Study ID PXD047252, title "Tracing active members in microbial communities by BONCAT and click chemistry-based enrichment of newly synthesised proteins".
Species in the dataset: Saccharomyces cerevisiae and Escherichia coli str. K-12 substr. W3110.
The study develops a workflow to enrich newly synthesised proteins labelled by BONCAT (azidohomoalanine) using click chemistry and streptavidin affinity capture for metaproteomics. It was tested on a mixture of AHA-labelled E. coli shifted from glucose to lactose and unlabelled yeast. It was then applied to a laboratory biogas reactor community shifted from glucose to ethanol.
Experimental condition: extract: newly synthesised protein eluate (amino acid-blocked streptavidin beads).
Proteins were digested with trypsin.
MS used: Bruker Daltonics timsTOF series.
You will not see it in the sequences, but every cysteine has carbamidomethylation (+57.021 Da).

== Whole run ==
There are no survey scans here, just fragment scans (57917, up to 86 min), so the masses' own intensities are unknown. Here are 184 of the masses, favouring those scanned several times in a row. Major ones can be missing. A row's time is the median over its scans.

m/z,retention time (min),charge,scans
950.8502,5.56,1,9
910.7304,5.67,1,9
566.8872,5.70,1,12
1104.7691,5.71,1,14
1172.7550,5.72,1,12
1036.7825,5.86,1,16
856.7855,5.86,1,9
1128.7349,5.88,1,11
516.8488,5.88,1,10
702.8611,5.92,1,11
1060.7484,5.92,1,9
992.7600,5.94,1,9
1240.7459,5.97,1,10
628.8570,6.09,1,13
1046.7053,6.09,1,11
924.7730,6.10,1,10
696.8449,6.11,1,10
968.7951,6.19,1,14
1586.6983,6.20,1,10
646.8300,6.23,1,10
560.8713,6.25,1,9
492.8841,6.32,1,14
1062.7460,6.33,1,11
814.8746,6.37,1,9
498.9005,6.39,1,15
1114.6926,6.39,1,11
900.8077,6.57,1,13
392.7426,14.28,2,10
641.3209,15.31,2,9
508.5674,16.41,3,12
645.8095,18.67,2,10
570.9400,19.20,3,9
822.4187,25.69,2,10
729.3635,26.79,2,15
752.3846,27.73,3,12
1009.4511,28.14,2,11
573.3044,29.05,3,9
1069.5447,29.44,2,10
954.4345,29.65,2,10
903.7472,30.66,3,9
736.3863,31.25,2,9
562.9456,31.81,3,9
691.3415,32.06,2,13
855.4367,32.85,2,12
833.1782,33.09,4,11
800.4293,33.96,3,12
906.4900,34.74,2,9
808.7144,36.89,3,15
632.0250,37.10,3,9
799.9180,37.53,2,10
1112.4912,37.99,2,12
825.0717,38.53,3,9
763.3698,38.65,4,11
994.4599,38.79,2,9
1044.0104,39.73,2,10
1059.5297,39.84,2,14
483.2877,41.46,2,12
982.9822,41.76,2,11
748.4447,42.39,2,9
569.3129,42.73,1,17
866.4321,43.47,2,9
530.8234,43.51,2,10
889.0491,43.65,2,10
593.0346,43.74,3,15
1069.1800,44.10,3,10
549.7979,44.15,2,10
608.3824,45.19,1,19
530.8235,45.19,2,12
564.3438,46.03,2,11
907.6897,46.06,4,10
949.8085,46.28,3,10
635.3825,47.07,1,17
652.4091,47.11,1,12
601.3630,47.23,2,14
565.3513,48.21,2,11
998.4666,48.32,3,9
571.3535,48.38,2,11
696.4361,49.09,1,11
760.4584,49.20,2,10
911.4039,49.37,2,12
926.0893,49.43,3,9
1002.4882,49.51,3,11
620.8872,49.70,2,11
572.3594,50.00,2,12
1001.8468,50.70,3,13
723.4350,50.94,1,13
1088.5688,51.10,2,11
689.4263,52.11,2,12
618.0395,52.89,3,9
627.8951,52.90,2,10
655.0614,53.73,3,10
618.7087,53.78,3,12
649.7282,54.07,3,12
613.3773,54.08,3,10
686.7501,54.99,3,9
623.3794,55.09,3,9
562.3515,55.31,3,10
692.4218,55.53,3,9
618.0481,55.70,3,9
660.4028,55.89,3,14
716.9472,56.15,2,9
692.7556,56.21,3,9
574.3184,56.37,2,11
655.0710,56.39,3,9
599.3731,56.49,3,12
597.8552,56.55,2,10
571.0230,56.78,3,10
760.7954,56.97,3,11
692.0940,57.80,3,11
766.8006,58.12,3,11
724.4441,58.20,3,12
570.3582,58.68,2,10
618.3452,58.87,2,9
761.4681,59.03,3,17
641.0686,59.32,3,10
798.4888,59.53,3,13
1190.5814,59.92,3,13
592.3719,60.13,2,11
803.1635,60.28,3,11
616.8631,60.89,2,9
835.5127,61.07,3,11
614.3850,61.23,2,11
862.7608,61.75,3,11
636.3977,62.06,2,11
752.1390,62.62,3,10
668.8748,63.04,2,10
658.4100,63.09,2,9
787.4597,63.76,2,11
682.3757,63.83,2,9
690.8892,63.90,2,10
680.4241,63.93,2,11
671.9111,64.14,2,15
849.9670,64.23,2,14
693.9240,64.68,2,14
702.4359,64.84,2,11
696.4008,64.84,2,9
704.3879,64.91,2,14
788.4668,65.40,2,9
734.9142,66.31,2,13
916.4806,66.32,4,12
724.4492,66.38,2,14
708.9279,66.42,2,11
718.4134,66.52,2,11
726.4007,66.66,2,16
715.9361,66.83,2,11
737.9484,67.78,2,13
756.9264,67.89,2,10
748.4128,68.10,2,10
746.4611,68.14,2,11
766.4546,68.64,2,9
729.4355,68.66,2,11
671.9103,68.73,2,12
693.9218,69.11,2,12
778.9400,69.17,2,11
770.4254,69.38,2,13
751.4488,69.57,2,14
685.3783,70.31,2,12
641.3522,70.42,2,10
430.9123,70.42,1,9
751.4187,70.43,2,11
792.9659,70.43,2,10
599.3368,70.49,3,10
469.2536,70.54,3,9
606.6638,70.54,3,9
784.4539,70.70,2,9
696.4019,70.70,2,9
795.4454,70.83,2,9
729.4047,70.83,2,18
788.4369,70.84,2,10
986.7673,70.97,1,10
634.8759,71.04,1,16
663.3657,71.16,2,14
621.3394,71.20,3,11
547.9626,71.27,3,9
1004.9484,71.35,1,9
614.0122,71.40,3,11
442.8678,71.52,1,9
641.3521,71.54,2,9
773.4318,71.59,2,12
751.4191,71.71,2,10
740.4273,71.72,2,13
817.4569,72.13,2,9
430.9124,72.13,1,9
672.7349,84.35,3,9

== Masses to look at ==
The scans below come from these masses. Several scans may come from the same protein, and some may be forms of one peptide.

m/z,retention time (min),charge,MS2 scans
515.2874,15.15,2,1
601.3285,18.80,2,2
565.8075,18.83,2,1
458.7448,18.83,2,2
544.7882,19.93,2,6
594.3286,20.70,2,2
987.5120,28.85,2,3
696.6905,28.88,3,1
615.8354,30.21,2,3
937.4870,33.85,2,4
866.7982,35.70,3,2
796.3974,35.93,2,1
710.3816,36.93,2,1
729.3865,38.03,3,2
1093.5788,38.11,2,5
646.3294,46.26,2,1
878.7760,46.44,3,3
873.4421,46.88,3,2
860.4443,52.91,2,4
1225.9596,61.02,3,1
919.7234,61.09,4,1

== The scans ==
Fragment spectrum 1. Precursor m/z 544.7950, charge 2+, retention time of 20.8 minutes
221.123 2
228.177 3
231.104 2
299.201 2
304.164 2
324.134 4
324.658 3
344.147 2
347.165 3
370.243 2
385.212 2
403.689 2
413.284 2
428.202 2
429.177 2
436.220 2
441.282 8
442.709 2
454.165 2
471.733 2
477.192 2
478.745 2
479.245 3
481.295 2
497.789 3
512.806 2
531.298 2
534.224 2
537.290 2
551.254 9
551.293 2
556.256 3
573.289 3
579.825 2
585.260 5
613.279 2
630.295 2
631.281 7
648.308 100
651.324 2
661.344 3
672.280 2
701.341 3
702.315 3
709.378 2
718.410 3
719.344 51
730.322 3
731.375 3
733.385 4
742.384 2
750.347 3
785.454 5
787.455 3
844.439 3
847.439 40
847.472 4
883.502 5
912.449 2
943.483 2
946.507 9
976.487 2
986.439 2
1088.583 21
Putative peptide: AAVKAPGFGDR - secure
What each peak is: y_6++ 324.66, y_3 347.17, b_4 370.24, a_5 413.28, b_5 441.28, y_5-NH3 534.22, y_5 551.25, y_6-H2O 630.30, y_6-NH3 631.28, y_6 648.31, y_7-H2O 701.34, y_7-NH3 702.32, y_7 719.34, y_8 847.44, y_9 946.51, precursor 1088.58

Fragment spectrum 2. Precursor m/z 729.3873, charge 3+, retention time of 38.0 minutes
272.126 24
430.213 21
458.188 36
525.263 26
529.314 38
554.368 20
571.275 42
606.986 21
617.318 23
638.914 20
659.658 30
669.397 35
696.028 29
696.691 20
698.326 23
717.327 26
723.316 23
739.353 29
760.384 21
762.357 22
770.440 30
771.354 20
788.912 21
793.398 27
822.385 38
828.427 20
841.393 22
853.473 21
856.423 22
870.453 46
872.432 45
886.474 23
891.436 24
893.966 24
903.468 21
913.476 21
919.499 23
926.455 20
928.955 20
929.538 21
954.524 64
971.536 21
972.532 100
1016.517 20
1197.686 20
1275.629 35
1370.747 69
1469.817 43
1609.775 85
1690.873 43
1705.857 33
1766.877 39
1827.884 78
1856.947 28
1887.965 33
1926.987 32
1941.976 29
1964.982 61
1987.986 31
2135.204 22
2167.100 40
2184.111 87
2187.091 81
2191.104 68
Putative peptide: VVINKDTTTIIDGVGEEAAIQ - probable
What each peak is: b_5 554.37, b_6 669.40, y_7 717.33, b_7 770.44, b_8-H2O 853.47, y_17-NH3++ 872.43, b_18-H2O++ 919.50, y_18-H2O++ 928.96, b_9-H2O 954.52, b_9 972.53, b_13 1370.75, b_14 1469.82, y_18-H2O 1856.95, b_19 1926.99, y_19 1987.99

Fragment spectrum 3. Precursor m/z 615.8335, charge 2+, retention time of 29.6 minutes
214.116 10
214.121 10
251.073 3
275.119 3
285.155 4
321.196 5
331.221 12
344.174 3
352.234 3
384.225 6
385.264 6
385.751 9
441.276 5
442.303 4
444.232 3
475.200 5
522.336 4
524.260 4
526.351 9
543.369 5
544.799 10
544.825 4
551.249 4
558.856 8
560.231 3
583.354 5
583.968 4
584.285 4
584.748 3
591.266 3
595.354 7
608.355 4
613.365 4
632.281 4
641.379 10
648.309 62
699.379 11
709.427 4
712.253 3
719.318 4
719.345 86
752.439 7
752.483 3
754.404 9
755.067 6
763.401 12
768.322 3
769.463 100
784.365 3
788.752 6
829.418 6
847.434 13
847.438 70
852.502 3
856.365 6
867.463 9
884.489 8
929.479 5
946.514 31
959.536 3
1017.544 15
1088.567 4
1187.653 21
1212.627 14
Against scan 1, the neutral mass is about 142.08 Da heavier. Shared peaks include scan 1's y_5, y_6, y_7, y_8 and y_9. Moved by the same mass: scan 1's b_5 to 583.35 (b_6 here).
Putative peptide: (carb)-VAAVKAPGFGDR - favoured
What each peak is: b_2 214.12, b_3 285.16, b_4 384.23, y_11++ 544.80, y_5 551.25, b_6 583.35, y_6 648.31, y_7 719.35, y_8-H2O 829.42, y_8 847.44, b_9-NH3 867.46, b_9 884.49, y_9-NH3 929.48, y_9 946.51, y_10 1017.54, y_11 1088.57

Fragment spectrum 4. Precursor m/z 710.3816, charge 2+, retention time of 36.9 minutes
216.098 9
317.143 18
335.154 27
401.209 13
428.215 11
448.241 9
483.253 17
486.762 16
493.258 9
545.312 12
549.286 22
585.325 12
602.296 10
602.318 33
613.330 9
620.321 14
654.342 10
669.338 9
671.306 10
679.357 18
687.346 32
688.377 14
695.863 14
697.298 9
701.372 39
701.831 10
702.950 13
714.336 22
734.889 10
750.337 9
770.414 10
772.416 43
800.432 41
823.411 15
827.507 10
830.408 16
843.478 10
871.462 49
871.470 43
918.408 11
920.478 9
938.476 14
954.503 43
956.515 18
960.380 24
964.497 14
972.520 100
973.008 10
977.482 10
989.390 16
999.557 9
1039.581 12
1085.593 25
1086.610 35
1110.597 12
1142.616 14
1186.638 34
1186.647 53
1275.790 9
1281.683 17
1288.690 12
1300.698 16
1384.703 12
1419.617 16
Putative peptide: KAMLQDIATLTGGT - secure
What each peak is: y_3-H2O 216.10, y_4-H2O 317.14, y_4 335.15, internal-QDIA 428.22, y_5 448.24, b_9++ 486.76, y_6 549.29, b_11-NH3++ 585.33, y_7-H2O 602.32, b_12-H2O++ 613.33, y_7 620.32, b_6-H2O 669.34, b_6 687.35, precursor-H2O++ 701.37, b_7 800.43, a_8 843.48, b_8 871.47, b_9-H2O 954.50, b_9 972.52, b_10 1085.59, b_11 1186.65, b_13 1300.70

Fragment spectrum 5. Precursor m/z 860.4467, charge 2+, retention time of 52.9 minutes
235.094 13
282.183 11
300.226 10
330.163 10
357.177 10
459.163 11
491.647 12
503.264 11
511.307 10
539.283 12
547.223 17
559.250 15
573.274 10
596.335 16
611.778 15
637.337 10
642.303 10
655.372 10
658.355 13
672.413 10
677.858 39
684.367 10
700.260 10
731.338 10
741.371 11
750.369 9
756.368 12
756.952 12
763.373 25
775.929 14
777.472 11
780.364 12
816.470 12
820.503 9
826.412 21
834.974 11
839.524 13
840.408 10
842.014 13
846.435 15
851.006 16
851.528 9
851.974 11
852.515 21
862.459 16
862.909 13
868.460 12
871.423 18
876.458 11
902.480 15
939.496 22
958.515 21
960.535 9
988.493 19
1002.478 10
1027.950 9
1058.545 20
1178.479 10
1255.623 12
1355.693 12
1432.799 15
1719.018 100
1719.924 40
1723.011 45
Putative peptide: AMLQDIATLTGGTVISE - probable
What each peak is: y_2 235.09, y_3-H2O 330.16, b_5 559.25, y_8 763.37, b_8-H2O 826.41, y_9 876.46, b_9-H2O 939.50, b_10 1058.55, b_13-H2O 1255.62

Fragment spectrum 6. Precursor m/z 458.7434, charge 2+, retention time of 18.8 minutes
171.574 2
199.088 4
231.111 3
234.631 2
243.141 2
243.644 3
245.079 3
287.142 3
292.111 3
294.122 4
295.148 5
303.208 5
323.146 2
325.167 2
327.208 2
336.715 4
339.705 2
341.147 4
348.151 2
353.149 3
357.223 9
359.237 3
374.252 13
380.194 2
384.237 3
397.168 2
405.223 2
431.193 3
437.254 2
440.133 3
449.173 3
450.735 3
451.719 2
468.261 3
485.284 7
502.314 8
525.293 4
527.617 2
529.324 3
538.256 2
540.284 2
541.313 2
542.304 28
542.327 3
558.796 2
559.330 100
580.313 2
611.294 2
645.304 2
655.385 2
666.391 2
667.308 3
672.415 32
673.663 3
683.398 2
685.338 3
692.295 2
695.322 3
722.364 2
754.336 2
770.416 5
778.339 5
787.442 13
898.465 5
Putative peptide: EDLGQAKR - secure
What each peak is: y_4-NH3++ 243.14, b_2 245.08, y_2 303.21, y_6++ 336.72, y_3-NH3 357.22, y_3 374.25, b_4-H2O 397.17, y_4-NH3 485.28, y_4 502.31, y_5-NH3 542.30, y_5 559.33, y_6-NH3 655.39, y_6 672.42, y_7-NH3 770.42, y_7 787.44

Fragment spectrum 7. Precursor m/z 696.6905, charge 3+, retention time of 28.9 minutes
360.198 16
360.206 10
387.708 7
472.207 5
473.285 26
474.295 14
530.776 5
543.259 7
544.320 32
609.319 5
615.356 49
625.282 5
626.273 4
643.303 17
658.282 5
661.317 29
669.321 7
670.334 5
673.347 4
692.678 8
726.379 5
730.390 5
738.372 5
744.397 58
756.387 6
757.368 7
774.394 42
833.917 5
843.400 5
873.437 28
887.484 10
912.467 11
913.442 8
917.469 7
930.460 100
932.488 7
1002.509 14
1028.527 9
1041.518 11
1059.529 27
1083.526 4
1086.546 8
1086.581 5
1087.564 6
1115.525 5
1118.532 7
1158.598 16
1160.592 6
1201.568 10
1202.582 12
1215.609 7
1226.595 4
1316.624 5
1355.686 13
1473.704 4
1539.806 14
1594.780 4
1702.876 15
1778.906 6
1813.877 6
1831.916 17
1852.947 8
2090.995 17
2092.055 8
Putative peptide: NKDTTTIIDGVGEEAAIQGR - secure
What each peak is: y_3 360.20, b_7++ 387.71, y_4 473.29, y_5 544.32, y_6 615.36, b_6-H2O 643.30, b_6 661.32, y_7-H2O 726.38, y_7 744.40, b_7-H2O 756.39, b_7-NH3 757.37, b_7 774.39, y_8 873.44, b_8 887.48, y_9-H2O 912.47, y_9-NH3 913.44, y_9 930.46, b_9 1002.51, b_10-H2O 1041.52, b_10 1059.53, y_11 1086.55, b_11 1158.60, y_12 1201.57, b_12 1215.61, b_14 1473.70

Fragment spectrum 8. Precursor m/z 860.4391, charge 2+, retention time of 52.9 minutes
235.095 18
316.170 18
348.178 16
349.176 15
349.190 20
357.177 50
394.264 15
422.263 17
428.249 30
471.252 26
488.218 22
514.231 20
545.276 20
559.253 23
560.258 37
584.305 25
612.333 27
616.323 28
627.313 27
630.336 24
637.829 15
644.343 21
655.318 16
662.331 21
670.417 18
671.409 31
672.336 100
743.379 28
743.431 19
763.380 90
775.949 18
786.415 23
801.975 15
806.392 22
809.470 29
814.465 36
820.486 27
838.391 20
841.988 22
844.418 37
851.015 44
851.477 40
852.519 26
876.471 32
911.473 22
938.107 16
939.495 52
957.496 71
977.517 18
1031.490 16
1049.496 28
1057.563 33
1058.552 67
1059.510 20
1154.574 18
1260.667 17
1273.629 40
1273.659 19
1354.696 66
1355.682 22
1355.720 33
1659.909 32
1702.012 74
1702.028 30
The same precursor as scan 5 and at about the same time. Shared peaks include that scan's b_5, b_10, y_2, y_8 and y_9.
Putative peptide: AMLQDIATLTGGTVISE - secure
What each peak is: y_2 235.10, b_3 316.17, y_3 348.18, internal-LQD 357.18, internal-MLQD 488.22, b_5 559.25, a_6 644.34, b_6-NH3 655.32, y_7 662.33, b_6 672.34, b_7 743.38, y_8 763.38, b_8 844.42, y_9 876.47, b_9-H2O 939.50, b_9 957.50, y_10 977.52, b_10 1058.55, b_12-H2O 1154.57, b_13 1273.66, b_14-H2O 1354.70, b_14-NH3 1355.68

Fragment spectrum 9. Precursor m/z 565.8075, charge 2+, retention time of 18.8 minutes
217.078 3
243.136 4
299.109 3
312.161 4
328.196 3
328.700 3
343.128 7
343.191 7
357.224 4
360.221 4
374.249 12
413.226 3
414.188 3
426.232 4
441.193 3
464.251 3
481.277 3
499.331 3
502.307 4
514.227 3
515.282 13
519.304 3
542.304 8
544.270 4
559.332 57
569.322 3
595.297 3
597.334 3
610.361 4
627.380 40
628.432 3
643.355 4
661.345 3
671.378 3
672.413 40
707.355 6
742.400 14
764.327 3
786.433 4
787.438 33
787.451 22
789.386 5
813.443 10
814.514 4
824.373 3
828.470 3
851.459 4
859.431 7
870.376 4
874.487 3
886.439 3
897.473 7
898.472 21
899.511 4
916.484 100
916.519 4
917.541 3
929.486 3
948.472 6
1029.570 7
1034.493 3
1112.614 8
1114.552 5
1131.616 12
Against scan 6, the neutral mass is about 214.13 Da heavier. The peaks in common include that scan's y_3, y_4, y_5, y_6 and y_7.
Putative peptide: TLEDLGQAKR - secure
What each peak is: y_6-NH3++ 328.20, y_3-NH3 357.22, y_3 374.25, b_4-H2O 441.19, y_4 502.31, y_9++ 515.28, y_5-NH3 542.30, y_5 559.33, y_6 672.41, y_7 787.44, y_8-H2O 898.47, y_8 916.48, y_9 1029.57

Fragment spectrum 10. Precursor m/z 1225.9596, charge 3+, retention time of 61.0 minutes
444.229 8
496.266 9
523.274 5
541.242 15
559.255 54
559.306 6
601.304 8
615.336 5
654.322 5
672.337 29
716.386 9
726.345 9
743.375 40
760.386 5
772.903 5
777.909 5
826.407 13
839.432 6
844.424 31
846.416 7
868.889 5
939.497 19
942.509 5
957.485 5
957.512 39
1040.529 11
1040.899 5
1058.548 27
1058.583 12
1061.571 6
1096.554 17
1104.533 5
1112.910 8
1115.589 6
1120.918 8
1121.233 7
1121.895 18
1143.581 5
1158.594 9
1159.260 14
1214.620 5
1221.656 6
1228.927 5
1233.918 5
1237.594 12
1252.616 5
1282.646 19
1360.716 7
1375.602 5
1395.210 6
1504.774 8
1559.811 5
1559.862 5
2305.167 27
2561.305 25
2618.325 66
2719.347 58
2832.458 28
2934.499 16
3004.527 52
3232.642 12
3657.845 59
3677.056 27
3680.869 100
Against scan 5, this peptide measures about 1955.98 Da heavier. Shared peaks include scan 5's b_5 and b_10. Shifted by that mass: that scan's y_8 to 2719.35 (y_26 here), y_9 to 2832.46 (y_27 here).
Putative peptide: AMLQDIATLTGGTVISEEIGMELEKATLEDLGQAK - probable
What each peak is: b_4 444.23, y_10++ 523.27, b_5-H2O 541.24, b_5 559.26, b_6-H2O 654.32, b_6 672.34, b_7-NH3 726.35, b_7 743.38, y_7 760.39, y_14++ 772.90, b_8-H2O 826.41, b_8 844.42, b_9-H2O 939.50, y_9-NH3 957.49, b_9 957.51, b_10-H2O 1040.53, b_10 1058.55, b_11 1115.59, y_21-H2O++ 1143.58, y_24 2561.31, y_25 2618.33, y_26 2719.35, y_27 2832.46, y_29 3004.53, y_31 3232.64

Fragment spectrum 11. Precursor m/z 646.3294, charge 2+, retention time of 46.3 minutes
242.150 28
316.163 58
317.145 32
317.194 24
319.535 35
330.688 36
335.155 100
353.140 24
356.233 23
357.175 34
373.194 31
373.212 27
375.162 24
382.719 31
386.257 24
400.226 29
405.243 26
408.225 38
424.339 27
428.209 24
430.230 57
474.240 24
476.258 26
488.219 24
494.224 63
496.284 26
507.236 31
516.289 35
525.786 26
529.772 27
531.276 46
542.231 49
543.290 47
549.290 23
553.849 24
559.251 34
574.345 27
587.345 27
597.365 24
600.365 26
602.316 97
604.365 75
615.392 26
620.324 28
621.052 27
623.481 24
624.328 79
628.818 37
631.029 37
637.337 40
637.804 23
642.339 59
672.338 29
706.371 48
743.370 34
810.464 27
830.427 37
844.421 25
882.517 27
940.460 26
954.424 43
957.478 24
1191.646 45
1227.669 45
Compared with scan 4, the neutral mass is about 128.10 Da lighter. The peaks in common include that scan's y_4, y_6 and y_7. Shifted by that mass: that scan's b_6 to 559.25 (b_5 here), b_7 to 672.34 (b_6 here), b_8 to 743.37 (b_7 here), b_9 to 844.42 (b_8 here).
Putative peptide: AMLQDIATLTGGT - secure
What each peak is: b_3 316.16, y_4-H2O 317.15, y_4 335.16, internal-LQD 357.18, internal-QDIA 428.21, y_5-H2O 430.23, internal-MLQD 488.22, y_6-H2O 531.28, b_5-NH3 542.23, y_6 549.29, b_5 559.25, y_7-H2O 602.32, y_7 620.32, b_6 672.34, b_7 743.37, y_9-H2O 830.43, b_8 844.42

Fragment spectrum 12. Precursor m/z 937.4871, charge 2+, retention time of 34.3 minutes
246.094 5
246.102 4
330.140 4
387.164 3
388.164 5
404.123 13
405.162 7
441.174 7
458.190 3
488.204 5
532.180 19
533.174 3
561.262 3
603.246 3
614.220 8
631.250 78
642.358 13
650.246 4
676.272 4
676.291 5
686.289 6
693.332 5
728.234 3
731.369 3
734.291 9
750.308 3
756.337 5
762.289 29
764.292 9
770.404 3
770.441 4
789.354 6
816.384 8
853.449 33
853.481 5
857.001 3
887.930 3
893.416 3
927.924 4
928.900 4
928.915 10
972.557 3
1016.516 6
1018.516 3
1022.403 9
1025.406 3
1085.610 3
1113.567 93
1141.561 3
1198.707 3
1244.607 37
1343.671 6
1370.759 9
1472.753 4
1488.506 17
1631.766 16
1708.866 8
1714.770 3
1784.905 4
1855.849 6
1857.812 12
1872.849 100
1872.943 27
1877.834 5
Putative peptide: VVINKDTTTIIDGVGEEA - probable
What each peak is: y_4 405.16, y_6 561.26, y_7 676.27, b_7 770.44, y_8 789.35, b_8-H2O 853.48, b_10 1085.61, b_11 1198.71, b_13 1370.76, b_17 1784.91

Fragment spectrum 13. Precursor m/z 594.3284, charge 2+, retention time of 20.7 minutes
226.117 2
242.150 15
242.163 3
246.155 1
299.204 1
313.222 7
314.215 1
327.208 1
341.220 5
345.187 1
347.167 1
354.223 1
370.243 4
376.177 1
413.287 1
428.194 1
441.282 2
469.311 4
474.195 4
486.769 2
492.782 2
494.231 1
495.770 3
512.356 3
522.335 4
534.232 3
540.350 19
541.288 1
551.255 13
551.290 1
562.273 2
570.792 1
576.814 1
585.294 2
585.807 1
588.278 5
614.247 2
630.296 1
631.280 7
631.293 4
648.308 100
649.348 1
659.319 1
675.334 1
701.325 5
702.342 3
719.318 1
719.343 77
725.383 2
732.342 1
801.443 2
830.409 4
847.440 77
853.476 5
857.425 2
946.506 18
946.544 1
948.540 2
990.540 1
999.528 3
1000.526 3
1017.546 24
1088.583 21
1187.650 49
Compared with scan 1, the neutral mass is about 99.07 Da heavier. The peaks in common include scan 1's y_3, y_5, y_6, y_7, y_8 and y_9. Shifted by that mass: scan 1's b_4 to 469.31 (b_5 here), b_5 to 540.35 (b_6 here).
Putative peptide: VAAVKAPGFGDR - secure
What each peak is: internal-APG 226.12, b_3 242.15, internal-AVK 299.20, a_4 313.22, b_4 341.22, y_3 347.17, internal-AAVK 370.24, b_5 469.31, internal-PGFGD 474.20, y_4 494.23, a_6 512.36, b_6-H2O 522.34, y_5-NH3 534.23, b_6 540.35, y_5 551.26, precursor-NH3++ 585.81, y_6-H2O 630.30, y_6-NH3 631.28, y_6 648.31, y_7-H2O 701.33, y_7 719.34, y_8-NH3 830.41, y_8 847.44, y_9 946.51, y_10-H2O 999.53, y_10-NH3 1000.53, y_10 1017.55, y_11 1088.58, precursor 1187.65

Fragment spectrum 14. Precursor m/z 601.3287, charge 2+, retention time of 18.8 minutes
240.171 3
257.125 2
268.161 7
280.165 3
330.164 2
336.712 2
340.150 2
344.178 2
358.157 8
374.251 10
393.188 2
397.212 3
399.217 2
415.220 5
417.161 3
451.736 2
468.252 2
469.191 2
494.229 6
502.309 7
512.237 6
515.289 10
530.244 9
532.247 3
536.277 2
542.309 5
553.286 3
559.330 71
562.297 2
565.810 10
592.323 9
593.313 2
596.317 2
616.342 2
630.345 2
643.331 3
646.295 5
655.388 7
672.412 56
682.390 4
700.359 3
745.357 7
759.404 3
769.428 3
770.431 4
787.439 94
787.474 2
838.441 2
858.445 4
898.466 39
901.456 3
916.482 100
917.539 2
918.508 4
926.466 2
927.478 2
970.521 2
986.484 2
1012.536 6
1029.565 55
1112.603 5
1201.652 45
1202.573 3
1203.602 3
Relative to scan 9, the neutral mass is about 71.04 Da heavier. Recurring here: scan 9's y_3, y_4, y_5, y_6, y_7, y_8, y_9 and y_9++.
Putative peptide: ATLEDLGQAKR - secure
What each peak is: internal-GQA 257.13, b_3-H2O 268.16, y_5++ 280.17, y_6++ 336.71, y_3 374.25, b_4-H2O 397.21, b_4 415.22, y_4 502.31, b_5-H2O 512.24, y_9++ 515.29, b_5 530.24, y_5-NH3 542.31, y_5 559.33, y_10++ 565.81, precursor-H2O++ 592.32, b_6 643.33, y_6-NH3 655.39, y_6 672.41, b_7 700.36, y_7-H2O 769.43, y_7 787.44, y_8-H2O 898.47, y_8 916.48, y_9-NH3 1012.54, y_9 1029.57, y_10-H2O 1112.60, precursor 1201.65

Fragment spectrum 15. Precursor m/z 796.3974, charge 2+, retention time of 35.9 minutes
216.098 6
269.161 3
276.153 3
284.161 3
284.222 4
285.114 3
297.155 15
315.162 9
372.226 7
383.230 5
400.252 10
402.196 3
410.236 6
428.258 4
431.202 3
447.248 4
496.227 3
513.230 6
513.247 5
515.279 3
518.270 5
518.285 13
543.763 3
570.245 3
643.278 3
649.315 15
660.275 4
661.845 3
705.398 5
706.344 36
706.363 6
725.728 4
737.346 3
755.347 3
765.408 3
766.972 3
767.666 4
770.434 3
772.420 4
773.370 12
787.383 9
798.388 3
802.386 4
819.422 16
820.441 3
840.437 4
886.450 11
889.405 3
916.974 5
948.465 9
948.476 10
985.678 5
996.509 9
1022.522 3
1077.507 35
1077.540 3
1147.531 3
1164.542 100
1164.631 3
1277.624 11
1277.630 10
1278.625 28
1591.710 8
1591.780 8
Putative peptide: GGTVISEEIGMELEK - secure
What each peak is: b_3 216.10, y_2 276.15, b_4-H2O 297.16, b_4 315.16, a_5 400.25, b_5-H2O 410.24, b_5 428.26, b_6 515.28, y_4 518.29, y_5 649.32, y_6 706.34, b_8-H2O 755.35, b_8 773.37, precursor-H2O++ 787.38, y_7-NH3 802.39, y_7 819.42, b_9 886.45, y_8 948.47, y_9 1077.51, y_10-NH3 1147.53, y_10 1164.54, y_11 1277.63, precursor 1591.78

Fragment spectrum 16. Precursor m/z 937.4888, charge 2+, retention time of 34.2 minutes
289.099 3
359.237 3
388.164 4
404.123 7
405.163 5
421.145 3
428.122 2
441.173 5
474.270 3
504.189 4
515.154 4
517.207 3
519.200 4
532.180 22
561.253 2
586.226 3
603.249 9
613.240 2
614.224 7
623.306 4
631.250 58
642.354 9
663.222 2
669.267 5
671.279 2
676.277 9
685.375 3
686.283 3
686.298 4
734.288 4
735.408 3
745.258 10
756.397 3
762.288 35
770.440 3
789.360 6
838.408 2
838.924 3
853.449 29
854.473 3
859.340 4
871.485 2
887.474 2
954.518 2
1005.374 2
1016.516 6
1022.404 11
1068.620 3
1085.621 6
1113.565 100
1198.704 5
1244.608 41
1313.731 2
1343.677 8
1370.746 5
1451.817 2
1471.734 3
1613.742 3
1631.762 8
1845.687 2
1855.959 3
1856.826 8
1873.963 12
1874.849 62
Same precursor as scan 12 and at about the same time. Shared peaks include scan 12's b_7, b_10, b_11, b_13, y_4, y_6, y_7 and y_8.
Putative peptide: VVINKDTTTIIDGVGEEA - probable
What each peak is: y_4 405.16, y_6 561.25, y_7 676.28, b_14++ 735.41, b_7 770.44, y_8 789.36, b_8-NH3 854.47, b_8 871.49, b_9-H2O 954.52, b_10 1085.62, b_11 1198.70, b_12 1313.73, b_13 1370.75, b_14-H2O 1451.82, precursor 1873.96

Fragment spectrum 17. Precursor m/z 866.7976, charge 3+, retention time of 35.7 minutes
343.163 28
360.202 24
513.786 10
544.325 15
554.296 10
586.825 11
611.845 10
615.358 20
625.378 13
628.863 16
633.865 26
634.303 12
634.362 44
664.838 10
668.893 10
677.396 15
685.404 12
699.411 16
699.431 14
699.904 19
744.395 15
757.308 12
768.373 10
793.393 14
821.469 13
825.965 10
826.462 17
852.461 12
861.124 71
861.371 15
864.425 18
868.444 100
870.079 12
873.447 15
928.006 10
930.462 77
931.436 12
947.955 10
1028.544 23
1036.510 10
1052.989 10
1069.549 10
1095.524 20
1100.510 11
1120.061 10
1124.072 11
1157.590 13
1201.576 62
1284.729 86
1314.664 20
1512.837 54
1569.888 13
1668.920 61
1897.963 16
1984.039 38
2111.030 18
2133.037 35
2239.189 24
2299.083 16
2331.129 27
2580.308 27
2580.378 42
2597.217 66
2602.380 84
Putative peptide: none found

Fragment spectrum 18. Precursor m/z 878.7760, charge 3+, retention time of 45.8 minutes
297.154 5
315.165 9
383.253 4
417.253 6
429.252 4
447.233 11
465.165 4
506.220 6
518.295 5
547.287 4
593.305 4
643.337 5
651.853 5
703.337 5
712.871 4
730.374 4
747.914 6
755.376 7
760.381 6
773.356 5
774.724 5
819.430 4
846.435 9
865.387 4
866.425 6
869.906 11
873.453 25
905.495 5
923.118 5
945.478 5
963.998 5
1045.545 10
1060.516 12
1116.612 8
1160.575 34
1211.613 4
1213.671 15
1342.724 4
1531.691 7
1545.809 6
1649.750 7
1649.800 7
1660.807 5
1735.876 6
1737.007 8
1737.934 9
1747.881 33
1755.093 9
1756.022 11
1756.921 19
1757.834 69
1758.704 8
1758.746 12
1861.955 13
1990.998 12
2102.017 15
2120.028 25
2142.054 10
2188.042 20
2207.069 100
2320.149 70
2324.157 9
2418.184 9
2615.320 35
Relative to scan 15, this peptide measures about 1042.53 Da heavier. Recurring here: scan 15's b_4 and b_8. Moved by the same mass: that scan's y_7 to 1861.96 (y_17 here), y_8 to 1991.00 (y_18 here), y_9 to 2120.03 (y_19 here), y_10 to 2207.07 (y_20 here), y_11 to 2320.15 (y_21 here).
Putative peptide: GGTVISEEIGM(ox)ELEKATLEDLGQAK - probable
What each peak is: b_4-H2O 297.15, b_4 315.17, y_12-NH3++ 643.34, y_12++ 651.85, y_7 760.38, b_8 773.36, y_15++ 846.44, y_16-NH3++ 866.43, y_8 873.45, y_10 1045.55, y_19++ 1060.52, y_21++ 1160.58, b_16 1660.81, y_17 1861.96, y_18 1991.00, y_19 2120.03, y_20 2207.07, y_21 2320.15

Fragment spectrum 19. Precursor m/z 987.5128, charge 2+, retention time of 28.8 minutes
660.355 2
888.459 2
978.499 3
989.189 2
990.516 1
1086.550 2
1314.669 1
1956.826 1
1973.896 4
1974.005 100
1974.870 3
Relative to scan 7, this peptide measures about 114.04 Da lighter. Shared peaks include scan 7's y_11. Shifted by that mass: scan 7's b_7 to 660.36 (b_6 here), b_9 to 888.46 (b_8 here).
Putative peptide: KDTTTIIDGVGEEAAIQGR - uncertain
What each peak is: b_6 660.36, b_8 888.46, precursor-H2O++ 978.50, y_11 1086.55, y_13 1314.67, precursor 1974.01

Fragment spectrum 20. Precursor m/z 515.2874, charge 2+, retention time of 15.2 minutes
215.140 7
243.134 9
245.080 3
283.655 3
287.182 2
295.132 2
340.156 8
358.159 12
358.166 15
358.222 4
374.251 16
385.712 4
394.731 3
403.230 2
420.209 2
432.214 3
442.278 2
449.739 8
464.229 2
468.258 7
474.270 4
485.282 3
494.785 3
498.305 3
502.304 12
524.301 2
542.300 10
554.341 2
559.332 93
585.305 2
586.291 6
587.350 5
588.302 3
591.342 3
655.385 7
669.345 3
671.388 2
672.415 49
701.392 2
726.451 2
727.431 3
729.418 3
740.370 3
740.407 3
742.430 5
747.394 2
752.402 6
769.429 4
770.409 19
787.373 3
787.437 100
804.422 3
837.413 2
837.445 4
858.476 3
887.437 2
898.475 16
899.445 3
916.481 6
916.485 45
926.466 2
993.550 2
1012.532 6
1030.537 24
Against scan 9, the neutral mass is about 101.04 Da lighter. Recurring here: that scan's y_3, y_4, y_5, y_6, y_7 and y_8.
Putative peptide: LEDLGQAKR - secure
What each peak is: a_2 215.14, b_2 243.13, b_3 358.16, y_3 374.25, y_7-NH3++ 385.71, y_8-H2O++ 449.74, y_4-NH3 485.28, y_4 502.30, y_5-NH3 542.30, y_5 559.33, y_6-NH3 655.39, y_6 672.42, y_7-H2O 769.43, y_7-NH3 770.41, y_7 787.44, b_8-H2O 837.45, y_8-H2O 898.48, y_8 916.49

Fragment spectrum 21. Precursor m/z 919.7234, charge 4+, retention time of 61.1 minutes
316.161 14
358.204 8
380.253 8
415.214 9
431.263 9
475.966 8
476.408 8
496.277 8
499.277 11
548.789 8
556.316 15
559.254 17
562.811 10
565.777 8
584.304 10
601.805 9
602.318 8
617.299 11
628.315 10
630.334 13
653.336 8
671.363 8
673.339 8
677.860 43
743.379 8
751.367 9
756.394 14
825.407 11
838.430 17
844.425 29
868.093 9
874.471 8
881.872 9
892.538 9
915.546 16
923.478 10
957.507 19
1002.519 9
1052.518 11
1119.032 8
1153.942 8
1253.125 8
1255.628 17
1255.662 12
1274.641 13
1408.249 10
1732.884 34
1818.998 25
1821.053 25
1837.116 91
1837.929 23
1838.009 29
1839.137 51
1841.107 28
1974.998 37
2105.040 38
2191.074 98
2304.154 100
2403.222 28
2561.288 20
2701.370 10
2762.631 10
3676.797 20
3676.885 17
Same neutral mass as scan 10, at another charge and at about the same time. Recurring here: that scan's b_5, b_7, b_8, b_9 and y_24.
Putative peptide: AMLQDIATLTGGTVISEEIGMELEKATLEDLGQAK - probable
What each peak is: internal-ATLE 415.21, b_5 559.25, b_7 743.38, y_15++ 838.43, b_8 844.43, y_17++ 923.48, b_9 957.51, y_19++ 1052.52, b_13-H2O 1255.63, y_16 1732.88, y_18 1975.00, y_20 2191.07, y_21 2304.15, y_22 2403.22, y_24 2561.29, y_26-H2O 2701.37

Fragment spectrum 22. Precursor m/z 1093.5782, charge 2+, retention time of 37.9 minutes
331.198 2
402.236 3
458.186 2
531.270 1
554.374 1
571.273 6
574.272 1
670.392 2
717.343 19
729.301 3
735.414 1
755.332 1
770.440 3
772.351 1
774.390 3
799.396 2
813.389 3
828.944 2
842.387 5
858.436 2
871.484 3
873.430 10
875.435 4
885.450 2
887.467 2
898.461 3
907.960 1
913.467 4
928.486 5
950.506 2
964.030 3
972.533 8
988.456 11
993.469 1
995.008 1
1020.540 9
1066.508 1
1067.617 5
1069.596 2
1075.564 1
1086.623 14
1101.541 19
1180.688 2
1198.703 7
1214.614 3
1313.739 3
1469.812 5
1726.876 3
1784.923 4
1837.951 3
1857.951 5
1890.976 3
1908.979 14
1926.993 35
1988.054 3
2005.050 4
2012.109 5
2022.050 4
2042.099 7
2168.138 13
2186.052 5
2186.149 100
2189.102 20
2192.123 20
The same neutral mass as scan 2, in a different charge state and at about the same time. The peaks in common include that scan's b_5, b_7, b_9, b_14, b_19 and y_7.
Putative peptide: VVINKDTTTIIDGVGEEAAIQ - secure
What each peak is: y_3 331.20, y_4 402.24, y_5 531.27, b_5 554.37, y_7 717.34, b_14++ 735.41, b_7 770.44, y_8-NH3 799.40, b_8 871.48, y_9 873.43, b_18++ 928.49, b_9 972.53, y_10 988.46, b_20++ 1020.54, b_10-H2O 1067.62, y_11 1101.54, b_11-H2O 1180.69, b_11 1198.70, y_12 1214.61, b_12 1313.74, b_14 1469.81, b_17 1784.92, b_18-H2O 1837.95, b_19-H2O 1908.98, b_19 1926.99, y_19 1988.05, b_20-H2O 2022.05, precursor 2186.15

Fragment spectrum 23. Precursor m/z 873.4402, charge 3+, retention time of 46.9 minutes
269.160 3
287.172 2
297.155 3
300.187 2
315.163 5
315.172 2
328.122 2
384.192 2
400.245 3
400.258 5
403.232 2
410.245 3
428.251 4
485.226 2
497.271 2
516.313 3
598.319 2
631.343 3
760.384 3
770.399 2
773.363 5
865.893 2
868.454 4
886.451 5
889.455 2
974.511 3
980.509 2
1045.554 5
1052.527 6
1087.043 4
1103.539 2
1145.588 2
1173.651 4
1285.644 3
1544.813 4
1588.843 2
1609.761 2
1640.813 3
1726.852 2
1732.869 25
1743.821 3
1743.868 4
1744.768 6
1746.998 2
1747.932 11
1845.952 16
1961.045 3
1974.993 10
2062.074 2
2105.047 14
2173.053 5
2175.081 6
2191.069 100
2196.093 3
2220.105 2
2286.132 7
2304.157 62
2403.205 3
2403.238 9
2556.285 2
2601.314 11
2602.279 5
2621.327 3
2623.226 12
Relative to scan 18, the neutral mass is about 16.01 Da lighter. The peaks in common include scan 18's b_4, b_8, y_7 and y_10. Shifted by that mass, divided by the ion's charge: that scan's y_17 to 1845.95, y_18 to 1974.99, y_19++ to 1052.53, y_20 to 2191.07, y_21 to 2304.16.
Putative peptide: GGTVISEEIGMELEKATLEDLGQAK - secure
What each peak is: a_4 287.17, b_4-H2O 297.16, b_4 315.16, a_5 400.26, y_4 403.23, b_5-H2O 410.25, b_5 428.25, b_6-H2O 497.27, y_5 516.31, y_6 631.34, y_7 760.38, b_8 773.36, b_9-H2O 868.45, b_9 886.45, y_9 974.51, y_10 1045.55, y_19++ 1052.53, y_20-H2O++ 1087.04, y_11 1173.65, y_12-NH3 1285.64, y_14 1544.81, y_16 1732.87, y_17 1845.95, y_18 1974.99, y_20-H2O 2173.05, y_20 2191.07, y_21-H2O 2286.13, y_21 2304.16, y_22 2403.24

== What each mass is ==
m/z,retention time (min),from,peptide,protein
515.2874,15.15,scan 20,LEDLGQAKR,groEL
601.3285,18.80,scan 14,ATLEDLGQAKR,groEL
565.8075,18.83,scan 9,TLEDLGQAKR,groEL
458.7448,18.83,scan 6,EDLGQAKR,groEL
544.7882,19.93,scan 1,AAVKAPGFGDR,groEL
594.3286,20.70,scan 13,VAAVKAPGFGDR,groEL
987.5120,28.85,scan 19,KDTTTIIDGVGEEAAIQGR (uncertain),"groEL, if the peptide is right"
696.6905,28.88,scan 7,NKDTTTIIDGVGEEAAIQGR,groEL
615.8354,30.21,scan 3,(carb)-VAAVKAPGFGDR (uncertain),"groEL, if the peptide is right"
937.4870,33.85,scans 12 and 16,VVINKDTTTIIDGVGEEA,groEL
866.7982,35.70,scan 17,unknown,-
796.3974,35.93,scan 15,GGTVISEEIGMELEK,groEL
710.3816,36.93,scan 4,KAMLQDIATLTGGT,groEL
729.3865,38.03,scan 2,VVINKDTTTIIDGVGEEAAIQ,groEL
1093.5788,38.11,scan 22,VVINKDTTTIIDGVGEEAAIQ,groEL
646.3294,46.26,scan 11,AMLQDIATLTGGT,groEL
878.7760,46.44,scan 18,GGTVISEEIGM(ox)ELEKATLEDLGQAK,groEL
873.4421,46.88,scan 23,GGTVISEEIGMELEKATLEDLGQAK,groEL
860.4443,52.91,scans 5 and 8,AMLQDIATLTGGTVISE,groEL
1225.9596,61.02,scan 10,AMLQDIATLTGGTVISEEIGMELEKATLEDLGQAK,groEL
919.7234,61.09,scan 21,AMLQDIATLTGGTVISEEIGMELEKATLEDLGQAK,groEL

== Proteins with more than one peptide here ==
- Scans 1, 2, 4, 5, 6, 7, 8, 9, 10, 11, 12, 13, 14, 15, 16, 18, 20, 21, 22 and 23: 15 peptides of Chaperonin GroEL (groEL, P0A6F7). These scans cover residues 273-284 and 286-345 of its 548 residues. Scans 3 and 19 may belong here too.